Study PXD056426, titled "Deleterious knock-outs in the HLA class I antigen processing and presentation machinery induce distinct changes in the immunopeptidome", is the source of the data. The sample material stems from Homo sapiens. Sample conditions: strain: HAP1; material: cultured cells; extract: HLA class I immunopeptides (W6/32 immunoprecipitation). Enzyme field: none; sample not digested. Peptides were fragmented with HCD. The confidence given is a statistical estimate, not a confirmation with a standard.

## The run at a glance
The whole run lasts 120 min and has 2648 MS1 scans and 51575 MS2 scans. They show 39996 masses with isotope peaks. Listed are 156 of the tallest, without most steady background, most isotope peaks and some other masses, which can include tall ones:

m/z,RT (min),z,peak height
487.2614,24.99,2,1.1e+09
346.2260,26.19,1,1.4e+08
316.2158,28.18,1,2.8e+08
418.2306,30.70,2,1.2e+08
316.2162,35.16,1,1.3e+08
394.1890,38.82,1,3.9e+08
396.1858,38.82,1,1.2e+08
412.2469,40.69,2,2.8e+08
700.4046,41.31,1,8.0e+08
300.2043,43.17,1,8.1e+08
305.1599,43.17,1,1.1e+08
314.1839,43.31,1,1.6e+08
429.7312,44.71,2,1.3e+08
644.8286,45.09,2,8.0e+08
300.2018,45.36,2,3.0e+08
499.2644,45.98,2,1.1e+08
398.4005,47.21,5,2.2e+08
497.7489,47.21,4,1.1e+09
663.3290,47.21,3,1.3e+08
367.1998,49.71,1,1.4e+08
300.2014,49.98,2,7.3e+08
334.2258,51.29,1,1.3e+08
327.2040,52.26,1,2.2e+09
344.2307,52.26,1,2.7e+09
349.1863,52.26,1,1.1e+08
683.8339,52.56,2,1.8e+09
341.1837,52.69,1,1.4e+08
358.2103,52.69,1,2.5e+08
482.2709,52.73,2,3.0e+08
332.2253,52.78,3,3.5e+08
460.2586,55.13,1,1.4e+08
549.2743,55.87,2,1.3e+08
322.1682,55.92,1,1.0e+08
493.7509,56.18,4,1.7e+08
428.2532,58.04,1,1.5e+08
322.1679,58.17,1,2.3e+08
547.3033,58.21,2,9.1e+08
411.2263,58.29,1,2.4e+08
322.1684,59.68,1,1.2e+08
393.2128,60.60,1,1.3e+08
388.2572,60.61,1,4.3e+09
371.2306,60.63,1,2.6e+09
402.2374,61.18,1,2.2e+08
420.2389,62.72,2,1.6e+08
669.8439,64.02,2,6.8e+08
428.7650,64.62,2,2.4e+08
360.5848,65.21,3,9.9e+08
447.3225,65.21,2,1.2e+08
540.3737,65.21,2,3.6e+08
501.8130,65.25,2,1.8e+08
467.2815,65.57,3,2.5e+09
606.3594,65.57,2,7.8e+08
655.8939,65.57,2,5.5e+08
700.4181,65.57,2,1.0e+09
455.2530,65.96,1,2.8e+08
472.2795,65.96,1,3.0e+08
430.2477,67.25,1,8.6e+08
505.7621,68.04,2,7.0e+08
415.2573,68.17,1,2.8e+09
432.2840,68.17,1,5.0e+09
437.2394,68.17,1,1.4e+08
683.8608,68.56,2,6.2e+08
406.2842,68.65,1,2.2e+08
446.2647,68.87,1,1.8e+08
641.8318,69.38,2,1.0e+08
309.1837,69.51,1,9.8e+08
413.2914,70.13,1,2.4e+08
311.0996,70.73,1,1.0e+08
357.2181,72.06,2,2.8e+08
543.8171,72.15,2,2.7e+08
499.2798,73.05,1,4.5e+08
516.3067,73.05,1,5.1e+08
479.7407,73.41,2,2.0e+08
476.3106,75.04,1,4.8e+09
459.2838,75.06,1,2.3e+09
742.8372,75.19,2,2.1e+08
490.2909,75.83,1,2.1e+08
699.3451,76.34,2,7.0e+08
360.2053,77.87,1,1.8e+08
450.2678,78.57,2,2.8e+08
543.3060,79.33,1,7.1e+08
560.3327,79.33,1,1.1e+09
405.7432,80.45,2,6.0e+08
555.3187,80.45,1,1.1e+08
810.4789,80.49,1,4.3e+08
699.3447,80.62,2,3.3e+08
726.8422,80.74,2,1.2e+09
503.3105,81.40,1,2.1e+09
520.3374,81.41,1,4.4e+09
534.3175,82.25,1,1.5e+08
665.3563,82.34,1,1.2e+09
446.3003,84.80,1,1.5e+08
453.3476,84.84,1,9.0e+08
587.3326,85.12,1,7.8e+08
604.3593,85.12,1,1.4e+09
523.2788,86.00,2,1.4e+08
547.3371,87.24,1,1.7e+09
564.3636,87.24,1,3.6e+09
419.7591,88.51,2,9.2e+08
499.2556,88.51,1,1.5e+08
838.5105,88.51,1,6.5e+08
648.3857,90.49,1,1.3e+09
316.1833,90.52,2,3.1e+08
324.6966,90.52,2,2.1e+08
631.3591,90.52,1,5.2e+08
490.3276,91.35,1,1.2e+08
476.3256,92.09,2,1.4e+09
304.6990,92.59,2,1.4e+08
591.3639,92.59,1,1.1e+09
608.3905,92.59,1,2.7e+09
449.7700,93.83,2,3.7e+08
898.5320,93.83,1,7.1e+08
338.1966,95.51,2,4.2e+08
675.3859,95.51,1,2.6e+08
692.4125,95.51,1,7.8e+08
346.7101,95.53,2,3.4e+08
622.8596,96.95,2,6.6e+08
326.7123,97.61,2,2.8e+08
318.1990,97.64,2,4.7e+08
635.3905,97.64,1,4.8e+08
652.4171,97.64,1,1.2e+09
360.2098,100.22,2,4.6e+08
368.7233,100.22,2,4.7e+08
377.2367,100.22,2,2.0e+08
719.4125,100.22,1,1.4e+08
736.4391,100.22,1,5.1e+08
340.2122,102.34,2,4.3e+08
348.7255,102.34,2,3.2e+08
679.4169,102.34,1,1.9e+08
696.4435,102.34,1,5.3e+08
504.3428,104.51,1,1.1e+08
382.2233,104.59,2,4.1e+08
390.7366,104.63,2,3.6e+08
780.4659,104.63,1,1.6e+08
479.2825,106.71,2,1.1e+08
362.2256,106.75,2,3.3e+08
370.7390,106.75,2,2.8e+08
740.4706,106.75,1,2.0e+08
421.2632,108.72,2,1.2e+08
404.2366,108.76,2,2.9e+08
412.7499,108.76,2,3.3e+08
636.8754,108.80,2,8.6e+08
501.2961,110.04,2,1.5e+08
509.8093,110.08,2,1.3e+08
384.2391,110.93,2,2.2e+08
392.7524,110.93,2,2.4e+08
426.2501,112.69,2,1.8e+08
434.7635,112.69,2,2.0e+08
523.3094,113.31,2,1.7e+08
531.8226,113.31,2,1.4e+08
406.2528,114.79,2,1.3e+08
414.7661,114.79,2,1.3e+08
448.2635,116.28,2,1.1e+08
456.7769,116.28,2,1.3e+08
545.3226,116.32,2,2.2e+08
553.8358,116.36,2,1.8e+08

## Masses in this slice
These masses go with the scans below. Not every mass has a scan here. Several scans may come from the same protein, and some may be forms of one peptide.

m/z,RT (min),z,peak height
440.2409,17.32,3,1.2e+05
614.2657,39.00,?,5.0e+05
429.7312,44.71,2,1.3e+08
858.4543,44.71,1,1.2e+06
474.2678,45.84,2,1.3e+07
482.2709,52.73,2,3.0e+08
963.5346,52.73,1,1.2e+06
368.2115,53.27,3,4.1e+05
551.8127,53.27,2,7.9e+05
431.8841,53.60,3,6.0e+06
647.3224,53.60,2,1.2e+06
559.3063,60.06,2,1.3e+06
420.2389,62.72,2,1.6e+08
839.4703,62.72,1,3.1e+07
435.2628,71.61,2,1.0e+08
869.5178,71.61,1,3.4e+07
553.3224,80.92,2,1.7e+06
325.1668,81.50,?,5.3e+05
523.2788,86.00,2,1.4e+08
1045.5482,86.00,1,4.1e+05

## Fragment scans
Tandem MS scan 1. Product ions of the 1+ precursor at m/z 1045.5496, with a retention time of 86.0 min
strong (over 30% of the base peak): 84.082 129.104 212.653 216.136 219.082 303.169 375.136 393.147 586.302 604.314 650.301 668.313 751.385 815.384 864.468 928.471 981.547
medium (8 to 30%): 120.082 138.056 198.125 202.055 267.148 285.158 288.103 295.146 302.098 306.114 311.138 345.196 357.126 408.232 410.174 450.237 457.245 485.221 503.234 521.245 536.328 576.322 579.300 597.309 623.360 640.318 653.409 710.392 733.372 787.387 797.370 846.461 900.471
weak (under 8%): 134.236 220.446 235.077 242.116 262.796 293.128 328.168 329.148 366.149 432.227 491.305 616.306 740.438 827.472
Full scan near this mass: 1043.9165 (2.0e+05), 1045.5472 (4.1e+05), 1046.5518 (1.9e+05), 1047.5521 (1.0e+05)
Peptide: AM(ox)SSKFFLV
Match probability: 99%
From: Protein Wnt-5a (WNT5A, P41221)
Peak annotations: 604.314: b6-CH4SO, 668.313: b6, 751.385: b7-CH4SO, 219.082: b2, 84.082: K-NH3 immonium, 375.136: b4-H2O, 303.169: internal-SSK, 650.301: b6-H2O, 815.384: b7, 393.147: b4, 928.471: b8, 981.547: precursor-CH4SO, 864.468: b8-CH4SO, 306.114: b3, 457.245: b5-CH4SO, 521.245: b5, 536.328: internal-KFFL, 653.409: y5, 640.318: a6, 787.387: a7, 285.158: internal-SSK-H2O, 408.232: internal-FFL, 450.237: internal-SSKF, 900.471: a8, 797.370: b7-H2O, 120.082: F immonium, 503.234: b5-H2O, 827.472: y7, 329.148: b4-CH4SO, 242.116: b3-CH4SO, 740.438: y6

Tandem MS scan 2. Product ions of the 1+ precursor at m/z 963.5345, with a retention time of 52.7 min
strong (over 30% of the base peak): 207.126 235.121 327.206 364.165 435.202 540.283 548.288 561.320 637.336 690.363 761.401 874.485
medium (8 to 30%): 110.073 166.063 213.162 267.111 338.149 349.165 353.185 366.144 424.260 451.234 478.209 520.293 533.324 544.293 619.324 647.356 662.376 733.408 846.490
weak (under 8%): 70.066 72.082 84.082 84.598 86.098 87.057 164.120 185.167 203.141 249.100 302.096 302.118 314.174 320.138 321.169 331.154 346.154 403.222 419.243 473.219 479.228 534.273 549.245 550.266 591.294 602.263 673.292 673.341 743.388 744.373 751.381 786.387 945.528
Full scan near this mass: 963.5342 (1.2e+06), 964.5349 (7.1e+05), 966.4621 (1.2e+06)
Peptide: VLNPHEALA
Match probability: 99%
From: Receptor activity-modifying protein 2 (RAMP2, O60895)
Peak annotations: 235.121: internal-PH, 637.336: y6, 761.401: b7, 690.363: b6, 364.165: internal-PHE, 548.288: internal-PHEAL, 435.202: internal-PHEA, 561.320: b5, 207.126: internal-PH-CO, 540.283: y5, 874.485: b8, 327.206: b3, 533.324: a5, 267.111: internal-HE, 110.073: H immonium, 662.376: a6, 213.162: b2, 338.149: internal-HEA, 451.234: internal-HEAL, 349.165: internal-NPH, 544.293: b5-NH3, 733.408: a7, 619.324: y6-H2O, 424.260: b4, 478.209: internal-NPHE, 846.490: a8, 72.082: V immonium, 320.138: internal-HEA-H2O, 87.057: N immonium, 751.381: y7, 70.066: P immonium, 249.100: internal-HE-H2O, 945.528: precursor-H2O, 403.222: y4, 673.341: b6-NH3, 744.373: b7-NH3, 743.388: b7-H2O, 185.167: a2, 86.098: L/I immonium, 203.141: y2, 314.174: internal-EAL, 346.154: internal-PHE-H2O

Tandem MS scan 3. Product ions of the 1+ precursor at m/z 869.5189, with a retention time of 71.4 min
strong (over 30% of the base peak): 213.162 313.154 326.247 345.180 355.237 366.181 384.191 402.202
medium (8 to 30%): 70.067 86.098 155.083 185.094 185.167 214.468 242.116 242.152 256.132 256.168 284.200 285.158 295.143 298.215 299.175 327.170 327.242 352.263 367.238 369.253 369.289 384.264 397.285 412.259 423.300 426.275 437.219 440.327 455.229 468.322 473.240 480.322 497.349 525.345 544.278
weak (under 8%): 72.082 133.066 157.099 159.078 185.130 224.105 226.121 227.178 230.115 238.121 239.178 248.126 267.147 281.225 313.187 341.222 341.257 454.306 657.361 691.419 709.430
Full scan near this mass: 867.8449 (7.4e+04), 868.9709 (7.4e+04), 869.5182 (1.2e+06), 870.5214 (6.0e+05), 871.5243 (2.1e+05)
Peptide: VLLAAGPSAA
Match probability: 99%
From: Nuclear pore membrane glycoprotein 210 (NUP210, Q8TEM1)
Peak annotations: 345.180: y4, 402.202: y5, 384.191: y5-H2O, 313.154: internal-AGPS, 213.162: b2, 326.247: b3, 473.240: y6, 397.285: b4, 185.094: internal-PS, 242.116: internal-GPS, 369.253: internal-LLAA, 70.067: P immonium, 455.229: y6-H2O, 298.215: internal-LLA, 497.349: a6, 544.278: y7, 86.098: L/I immonium, 525.345: b6, 468.322: b5, 440.327: a5, 155.083: internal-GP, 185.167: a2, 256.132: internal-PSA, 369.289: a4, 256.168: internal-LAA, 327.170: y4-H2O, 72.082: V immonium, 691.419: b8-H2O, 227.178: internal-LL, 248.126: y3, 230.115: y3-H2O, 185.130: internal-LA, 313.187: internal-LAAG, 159.078: internal-SA, 238.121: internal-PSA-H2O, 224.105: internal-GPS-H2O, 157.099: internal-PS-CO, 226.121: internal-AGP, 709.430: b8, 657.361: y8

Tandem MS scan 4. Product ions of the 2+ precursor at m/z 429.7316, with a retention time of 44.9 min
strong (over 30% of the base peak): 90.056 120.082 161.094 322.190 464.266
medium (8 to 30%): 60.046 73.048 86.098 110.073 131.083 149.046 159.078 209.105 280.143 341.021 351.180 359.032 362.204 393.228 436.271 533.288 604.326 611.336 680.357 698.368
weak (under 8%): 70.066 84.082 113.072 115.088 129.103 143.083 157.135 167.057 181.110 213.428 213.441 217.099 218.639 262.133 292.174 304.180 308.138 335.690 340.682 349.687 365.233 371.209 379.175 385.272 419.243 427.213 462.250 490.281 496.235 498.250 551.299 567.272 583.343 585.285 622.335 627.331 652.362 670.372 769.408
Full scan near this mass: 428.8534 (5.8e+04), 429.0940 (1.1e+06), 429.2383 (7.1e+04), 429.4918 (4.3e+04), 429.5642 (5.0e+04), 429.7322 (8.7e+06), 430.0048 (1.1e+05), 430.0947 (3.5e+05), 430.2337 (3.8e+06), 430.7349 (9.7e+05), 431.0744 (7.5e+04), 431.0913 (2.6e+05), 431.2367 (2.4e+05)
Peptide: LAHAAFSAA
Match probability: 99%
From: ER membrane protein complex subunit 5 (MMGT1, Q8N4V1)
Peak annotations: 90.056: y1, 120.082: F immonium, 161.094: y2, 464.266: b5, 322.190: b3, 393.228: b4, 110.073: H immonium, 680.357: b7-H2O, 86.098: L/I immonium, 159.078: internal-SA, 209.105: internal-AH, 611.336: b6, 280.143: internal-AHA, 698.368: b7, 131.083: internal-SA-CO, 60.046: S immonium, 351.180: internal-AHAA, 436.271: a5, 365.233: a4, 157.135: a2, 583.343: a6, 340.682: b7-H2O++, 181.110: internal-AH-CO, 349.687: b7++, 670.372: a7, 427.213: internal-HAAF, 769.408: b8, 304.180: b3-H2O, 143.083: y2-H2O

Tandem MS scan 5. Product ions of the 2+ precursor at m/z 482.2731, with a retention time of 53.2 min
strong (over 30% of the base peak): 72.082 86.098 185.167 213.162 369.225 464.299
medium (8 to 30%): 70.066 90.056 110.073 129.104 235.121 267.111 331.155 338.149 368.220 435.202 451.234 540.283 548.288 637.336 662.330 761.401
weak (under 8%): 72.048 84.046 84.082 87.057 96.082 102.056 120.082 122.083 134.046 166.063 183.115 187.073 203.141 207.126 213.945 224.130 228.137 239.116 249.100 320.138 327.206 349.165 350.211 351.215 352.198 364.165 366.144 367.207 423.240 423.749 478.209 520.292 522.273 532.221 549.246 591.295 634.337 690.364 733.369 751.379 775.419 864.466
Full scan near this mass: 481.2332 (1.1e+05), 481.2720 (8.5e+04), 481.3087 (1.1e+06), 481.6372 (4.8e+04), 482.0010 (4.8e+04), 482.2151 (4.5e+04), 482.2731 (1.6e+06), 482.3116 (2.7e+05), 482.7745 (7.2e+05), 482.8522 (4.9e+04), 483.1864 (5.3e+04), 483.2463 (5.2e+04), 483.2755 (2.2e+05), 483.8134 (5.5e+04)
The same neutral mass as scan 2, in a different charge state. Recurring here: that scan's b2, b3, b6, b7, y2, y5, y6 and y7.
Peptide: VLNPHEALA
Match probability: 99%
From: Receptor activity-modifying protein 2 (RAMP2, O60895)
Peak annotations: 185.167: a2, 72.082: V immonium, 86.098: L/I immonium, 213.162: b2, 540.283: y5, 267.111: internal-HE, 90.056: y1, 110.073: H immonium, 235.121: internal-PH, 338.149: internal-HEA, 637.336: y6, 548.288: internal-PHEAL, 451.234: internal-HEAL, 435.202: internal-PHEA, 70.066: P immonium, 761.401: b7, 87.057: N immonium, 364.165: internal-PHE, 203.141: y2, 320.138: internal-HEA-H2O, 228.137: internal-LN, 478.209: internal-NPHE, 751.379: y7, 349.165: internal-NPH, 327.206: b3, 249.100: internal-HE-H2O, 102.056: E immonium, 690.364: b6, 239.116: internal-HE-CO, 864.466: y8, 522.273: y5-H2O, 207.126: internal-PH-CO, 84.046: E-H2O immonium, 733.369: y7-H2O

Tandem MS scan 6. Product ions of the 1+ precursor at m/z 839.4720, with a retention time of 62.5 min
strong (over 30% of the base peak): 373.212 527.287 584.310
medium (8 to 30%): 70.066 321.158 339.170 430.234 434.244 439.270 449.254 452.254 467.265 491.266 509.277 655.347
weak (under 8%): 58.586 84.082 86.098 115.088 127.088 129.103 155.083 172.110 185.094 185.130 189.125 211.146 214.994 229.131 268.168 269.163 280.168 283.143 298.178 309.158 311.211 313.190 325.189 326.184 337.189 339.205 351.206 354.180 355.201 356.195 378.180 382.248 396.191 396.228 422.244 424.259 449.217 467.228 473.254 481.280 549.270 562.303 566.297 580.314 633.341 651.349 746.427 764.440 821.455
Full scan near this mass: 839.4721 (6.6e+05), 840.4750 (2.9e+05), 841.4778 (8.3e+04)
Peptide: LAAGPGPSLG
Match probability: 99%
From: Insulin-like growth factor-binding protein 4 (IGFBP4, P22692)
Peak annotations: 527.287: y6, 373.212: y4, 584.310: y7, 509.277: y6-H2O, 70.066: P immonium, 452.254: internal-PGPSL, 655.347: y8, 467.265: b6, 449.254: b6-H2O, 430.234: y5, 439.270: a6, 339.170: internal-PGPS, 185.094: internal-PS, 155.083: internal-GP, 355.201: y4-H2O, 633.341: b8-H2O, 283.143: internal-AGPG, 86.098: L/I immonium, 298.178: internal-PSL, 746.427: b9-H2O, 309.158: internal-GPGP, 280.168: internal-PSL-H2O, 566.297: y7-H2O, 821.455: precursor-H2O, 651.349: b8, 185.130: b2, 313.190: b4, 189.125: y2, 127.088: internal-GP-CO, 764.440: b9

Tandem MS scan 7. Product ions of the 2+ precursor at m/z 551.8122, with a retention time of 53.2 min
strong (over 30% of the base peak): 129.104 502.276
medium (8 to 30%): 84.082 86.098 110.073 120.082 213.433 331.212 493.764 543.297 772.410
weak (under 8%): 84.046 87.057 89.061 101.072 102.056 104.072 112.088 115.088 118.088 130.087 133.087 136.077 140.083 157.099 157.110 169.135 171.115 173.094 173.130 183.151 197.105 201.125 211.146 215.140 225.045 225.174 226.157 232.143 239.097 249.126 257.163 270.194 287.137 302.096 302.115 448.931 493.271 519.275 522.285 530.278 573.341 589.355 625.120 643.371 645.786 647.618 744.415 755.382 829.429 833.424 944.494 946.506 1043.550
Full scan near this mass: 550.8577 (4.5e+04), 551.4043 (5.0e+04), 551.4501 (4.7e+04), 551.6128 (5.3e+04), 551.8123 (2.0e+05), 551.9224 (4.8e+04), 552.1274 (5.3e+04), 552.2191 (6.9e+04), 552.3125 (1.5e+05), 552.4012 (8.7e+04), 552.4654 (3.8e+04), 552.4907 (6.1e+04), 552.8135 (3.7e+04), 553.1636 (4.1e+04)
Peptide: RIMELEGRV
Match probability: 99%
From: Golgi membrane protein 1 (GOLM1, Q8NBJ4)
Peak annotations: 86.098: L/I immonium, 543.297: precursor-NH3++, 772.410: b6, 331.212: y3, 84.046: E-H2O immonium, 493.271: b8++, 112.088: R-NH3 immonium, 833.424: y7, 573.341: y5, 102.056: E immonium, 257.163: y2-NH3, 744.415: a6, 946.506: y8, 530.278: b4, 829.429: b7, 643.371: b5, 270.194: b2, 118.088: y1, 755.382: b6-NH3

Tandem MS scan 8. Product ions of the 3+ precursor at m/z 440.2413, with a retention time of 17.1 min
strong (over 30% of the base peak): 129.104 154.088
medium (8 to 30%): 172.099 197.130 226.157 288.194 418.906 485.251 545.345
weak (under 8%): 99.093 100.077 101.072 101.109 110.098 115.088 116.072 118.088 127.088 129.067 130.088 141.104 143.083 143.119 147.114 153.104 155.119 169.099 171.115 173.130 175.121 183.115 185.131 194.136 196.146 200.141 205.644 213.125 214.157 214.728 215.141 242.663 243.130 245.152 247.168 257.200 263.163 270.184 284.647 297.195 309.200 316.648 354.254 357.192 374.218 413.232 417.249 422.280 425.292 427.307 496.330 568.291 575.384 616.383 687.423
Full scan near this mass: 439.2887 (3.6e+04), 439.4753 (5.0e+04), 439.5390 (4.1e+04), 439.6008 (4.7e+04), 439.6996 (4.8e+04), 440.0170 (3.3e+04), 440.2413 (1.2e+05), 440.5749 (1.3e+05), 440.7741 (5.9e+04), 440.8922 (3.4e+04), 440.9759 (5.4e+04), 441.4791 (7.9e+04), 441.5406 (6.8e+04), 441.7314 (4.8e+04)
Peptide: REAQM(ox)AAKLER
Match probability: 90%
From: Stathmin (STMN1, P16949)
Peak annotations: 418.906: precursor-CH4SO+++, 545.345: y4, 485.251: b4, 417.249: y3, 316.648: b5++, 616.383: y5, 175.121: y1, 687.423: y6, 568.291: b5-CH4SO, 101.072: Q immonium, 101.109: K immonium, 243.130: b4++, 357.192: b3

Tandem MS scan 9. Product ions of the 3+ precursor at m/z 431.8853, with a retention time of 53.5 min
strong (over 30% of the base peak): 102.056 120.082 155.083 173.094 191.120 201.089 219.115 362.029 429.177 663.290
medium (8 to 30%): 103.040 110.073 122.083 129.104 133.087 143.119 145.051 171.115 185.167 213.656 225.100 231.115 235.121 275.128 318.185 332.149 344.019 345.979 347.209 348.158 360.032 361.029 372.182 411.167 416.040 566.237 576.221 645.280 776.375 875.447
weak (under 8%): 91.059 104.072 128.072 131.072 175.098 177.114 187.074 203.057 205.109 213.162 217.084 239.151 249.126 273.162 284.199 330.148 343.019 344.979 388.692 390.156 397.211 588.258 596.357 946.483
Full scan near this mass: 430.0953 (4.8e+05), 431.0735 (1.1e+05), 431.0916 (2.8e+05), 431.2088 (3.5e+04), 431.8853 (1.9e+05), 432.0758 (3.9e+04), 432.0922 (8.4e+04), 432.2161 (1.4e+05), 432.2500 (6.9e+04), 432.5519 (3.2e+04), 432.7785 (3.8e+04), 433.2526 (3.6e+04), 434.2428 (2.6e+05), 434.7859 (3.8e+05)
Peptide: AEFAVLPHHSEG
Match probability: 99%
From: Extracellular matrix organizing protein FRAS1 (FRAS1, Q86XX4)
Peak annotations: 173.094: a2, 120.082: F immonium, 663.290: y6, 102.056: E immonium, 201.089: b2, 429.177: y4, 318.185: internal-FAV, 332.149: y6++, 566.237: y5, 110.073: H immonium, 372.182: internal-PHH, 645.280: y6-H2O, 776.375: y7, 348.158: b3, 411.167: y4-H2O, 875.447: y8, 330.148: b3-H2O, 388.692: y7++, 588.258: internal-PHHSE, 187.074: y2-H2O, 946.483: y9, 284.199: internal-AVL

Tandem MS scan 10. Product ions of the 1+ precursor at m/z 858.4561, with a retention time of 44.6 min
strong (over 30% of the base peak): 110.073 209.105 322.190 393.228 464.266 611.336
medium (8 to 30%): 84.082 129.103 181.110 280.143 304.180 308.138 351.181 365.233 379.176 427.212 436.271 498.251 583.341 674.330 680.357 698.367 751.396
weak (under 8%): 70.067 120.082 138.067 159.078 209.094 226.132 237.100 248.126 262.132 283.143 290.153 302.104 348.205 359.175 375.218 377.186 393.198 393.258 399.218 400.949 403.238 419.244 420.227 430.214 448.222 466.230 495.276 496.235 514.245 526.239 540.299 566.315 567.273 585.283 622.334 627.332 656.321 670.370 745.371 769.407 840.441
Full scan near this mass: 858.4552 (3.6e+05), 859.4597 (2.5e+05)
Same neutral mass as scan 4, at another charge and at about the same time. Recurring here: scan 4's b3, b4, b5, b6, b7 and b8.
Peptide: LAHAAFSAA
Match probability: 99%
From: ER membrane protein complex subunit 5 (MMGT1, Q8N4V1)
Peak annotations: 322.190: b3, 464.266: b5, 393.228: b4, 110.073: H immonium, 209.105: internal-AH, 611.336: b6, 280.143: internal-AHA, 436.271: a5, 351.181: internal-AHAA, 583.341: a6, 365.233: a4, 674.330: y7, 698.367: b7, 680.357: b7-H2O, 427.212: internal-HAAF, 181.110: internal-AH-CO, 751.396: b8-H2O, 769.407: b8, 120.082: F immonium, 670.370: a7, 656.321: y7-H2O, 377.186: y4-H2O, 375.218: b4-H2O, 290.153: internal-AAF, 840.441: precursor-H2O, 745.371: y8, 248.126: y3, 159.078: internal-SA, 448.222: y5-H2O, 466.230: y5

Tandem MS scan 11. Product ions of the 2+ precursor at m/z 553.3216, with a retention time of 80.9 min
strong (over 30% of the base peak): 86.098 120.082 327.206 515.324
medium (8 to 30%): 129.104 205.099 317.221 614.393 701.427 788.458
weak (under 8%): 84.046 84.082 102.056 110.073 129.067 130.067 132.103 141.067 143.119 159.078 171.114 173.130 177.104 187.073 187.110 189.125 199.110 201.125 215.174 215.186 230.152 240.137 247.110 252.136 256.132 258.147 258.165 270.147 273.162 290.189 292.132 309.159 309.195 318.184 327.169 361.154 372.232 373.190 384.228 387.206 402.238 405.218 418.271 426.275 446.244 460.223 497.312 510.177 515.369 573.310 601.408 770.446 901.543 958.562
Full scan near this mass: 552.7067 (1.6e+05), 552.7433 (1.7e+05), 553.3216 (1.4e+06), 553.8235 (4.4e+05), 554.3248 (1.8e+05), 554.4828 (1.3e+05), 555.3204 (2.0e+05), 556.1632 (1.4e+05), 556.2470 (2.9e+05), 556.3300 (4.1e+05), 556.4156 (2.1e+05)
Peptide: FGISSVPTKGL
Match probability: 99%
From: SAP domain-containing ribonucleoprotein (SARNP, P82979)
Peak annotations: 86.098: L/I immonium, 515.324: y5, 120.082: F immonium, 327.206: internal-PTK, 788.458: y8, 205.099: b2, 317.221: y3, 614.393: y6, 701.427: y7, 201.125: internal-IS, 199.110: internal-PT, 84.082: K-NH3 immonium, 177.104: a2, 318.184: b3, 230.152: internal-TK, 258.147: internal-GIS, 958.562: y10, 171.114: y2-H2O, 384.228: internal-PTKG, 405.218: b4, 497.312: y5-H2O, 173.130: internal-IS-CO, 418.271: y4, 309.195: internal-PTK-H2O, 240.137: internal-GIS-H2O, 189.125: y2, 901.543: y9, 573.310: b6-H2O, 132.103: y1, 770.446: y8-H2O, 387.206: b4-H2O, 187.110: internal-SV, 426.275: internal-VPTK, 258.165: y5++, 290.189: a3

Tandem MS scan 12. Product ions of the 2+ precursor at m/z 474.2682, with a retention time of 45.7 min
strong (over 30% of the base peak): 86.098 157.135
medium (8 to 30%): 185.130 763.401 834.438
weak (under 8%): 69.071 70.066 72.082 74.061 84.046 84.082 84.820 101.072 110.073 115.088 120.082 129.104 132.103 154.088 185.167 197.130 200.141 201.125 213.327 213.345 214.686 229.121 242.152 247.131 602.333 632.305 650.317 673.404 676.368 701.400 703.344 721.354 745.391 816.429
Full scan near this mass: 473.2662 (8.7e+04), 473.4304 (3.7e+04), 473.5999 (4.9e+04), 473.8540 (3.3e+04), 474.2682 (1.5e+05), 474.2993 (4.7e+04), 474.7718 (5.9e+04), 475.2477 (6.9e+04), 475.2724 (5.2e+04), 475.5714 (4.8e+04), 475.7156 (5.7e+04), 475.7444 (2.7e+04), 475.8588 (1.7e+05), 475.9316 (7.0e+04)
Peptide: IASSRSVDL
Match probability: 99%
From: Golgi membrane protein 1 (GOLM1, Q8NBJ4)
Peak annotations: 86.098: L/I immonium, 157.135: a2, 763.401: y7, 185.130: b2, 834.438: y8, 132.103: y1, 72.082: V immonium, 816.429: b8, 247.131: y2, 676.368: y6, 701.400: b7, 673.404: a7, 229.121: y2-H2O, 745.391: y7-H2O, 602.333: b6

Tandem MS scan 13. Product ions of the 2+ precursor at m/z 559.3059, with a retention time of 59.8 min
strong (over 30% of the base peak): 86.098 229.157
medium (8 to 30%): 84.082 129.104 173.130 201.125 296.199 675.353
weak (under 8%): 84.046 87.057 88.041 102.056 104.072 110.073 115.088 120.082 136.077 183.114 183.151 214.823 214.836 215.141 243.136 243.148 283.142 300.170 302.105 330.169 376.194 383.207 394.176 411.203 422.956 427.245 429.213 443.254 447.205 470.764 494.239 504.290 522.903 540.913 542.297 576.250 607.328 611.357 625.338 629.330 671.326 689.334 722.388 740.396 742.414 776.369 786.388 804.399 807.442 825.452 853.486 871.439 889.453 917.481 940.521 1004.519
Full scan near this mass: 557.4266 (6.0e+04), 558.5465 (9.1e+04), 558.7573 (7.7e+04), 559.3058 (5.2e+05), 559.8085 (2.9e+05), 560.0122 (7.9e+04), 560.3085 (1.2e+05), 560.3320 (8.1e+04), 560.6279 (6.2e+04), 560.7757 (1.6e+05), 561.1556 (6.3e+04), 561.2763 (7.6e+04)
Peptide: ISIEGNKM(ox)PL
Match probability: 99%
From: Protein IWS1 homolog (IWS1, Q96ST2)
Peak annotations: 86.098: L/I immonium, 229.157: y2, 201.125: b2, 173.130: a2, 84.082: K-NH3 immonium, 296.199: b3-H2O, 675.353: y6, 300.170: internal-GNK, 804.399: y7, 889.453: b8, 447.205: internal-GNKM(ox), 243.136: internal-IE, 786.388: y7-H2O, 376.194: y3, 183.114: b2-H2O, 825.452: b8-CH4SO, 1004.519: y9, 215.141: internal-IE-CO, 742.414: b7, 330.169: internal-SIE, 429.213: internal-EGNK, 84.046: E-H2O immonium, 740.396: y7-CH4SO, 504.290: y4, 917.481: y8, 243.148: internal-NK, 443.254: b4, 102.056: E immonium, 871.439: b8-H2O, 853.486: y8-CH4SO, 611.357: y6-CH4SO, 87.057: N immonium, 940.521: y9-CH4SO

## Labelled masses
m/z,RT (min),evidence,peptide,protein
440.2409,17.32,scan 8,REAQM(ox)AAKLER,STMN1
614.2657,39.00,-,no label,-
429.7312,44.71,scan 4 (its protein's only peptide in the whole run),LAHAAFSAA,MMGT1 (rests on one peptide)
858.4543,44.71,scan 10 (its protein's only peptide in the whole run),LAHAAFSAA,MMGT1 (rests on one peptide)
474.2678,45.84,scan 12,IASSRSVDL,GOLM1
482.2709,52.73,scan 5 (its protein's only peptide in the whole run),VLNPHEALA,RAMP2 (rests on one peptide)
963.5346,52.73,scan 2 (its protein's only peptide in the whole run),VLNPHEALA,RAMP2 (rests on one peptide)
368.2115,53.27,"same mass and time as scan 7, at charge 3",RIMELEGRV,GOLM1
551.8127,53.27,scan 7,RIMELEGRV,GOLM1
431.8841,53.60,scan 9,AEFAVLPHHSEG,FRAS1
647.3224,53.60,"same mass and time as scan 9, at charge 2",AEFAVLPHHSEG,FRAS1
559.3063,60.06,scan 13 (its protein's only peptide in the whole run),ISIEGNKM(ox)PL,IWS1 (rests on one peptide)
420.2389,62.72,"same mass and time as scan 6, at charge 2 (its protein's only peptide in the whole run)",LAAGPGPSLG,IGFBP4 (rests on one peptide)
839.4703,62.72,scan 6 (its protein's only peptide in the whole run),LAAGPGPSLG,IGFBP4 (rests on one peptide)
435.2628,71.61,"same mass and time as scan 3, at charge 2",VLLAAGPSAA,NUP210
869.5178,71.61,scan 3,VLLAAGPSAA,NUP210
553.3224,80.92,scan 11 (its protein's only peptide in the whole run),FGISSVPTKGL,SARNP (rests on one peptide)
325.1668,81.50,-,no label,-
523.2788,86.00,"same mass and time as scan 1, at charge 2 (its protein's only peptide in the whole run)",AM(ox)SSKFFLV,WNT5A (rests on one peptide)
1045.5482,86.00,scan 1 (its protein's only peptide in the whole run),AM(ox)SSKFFLV,WNT5A (rests on one peptide)

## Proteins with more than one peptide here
- Scans 7 and 12: 2 peptides of Golgi membrane protein 1 (GOLM1, Q8NBJ4). These scans cover residues 34-42 and 45-53 of its 401 residues.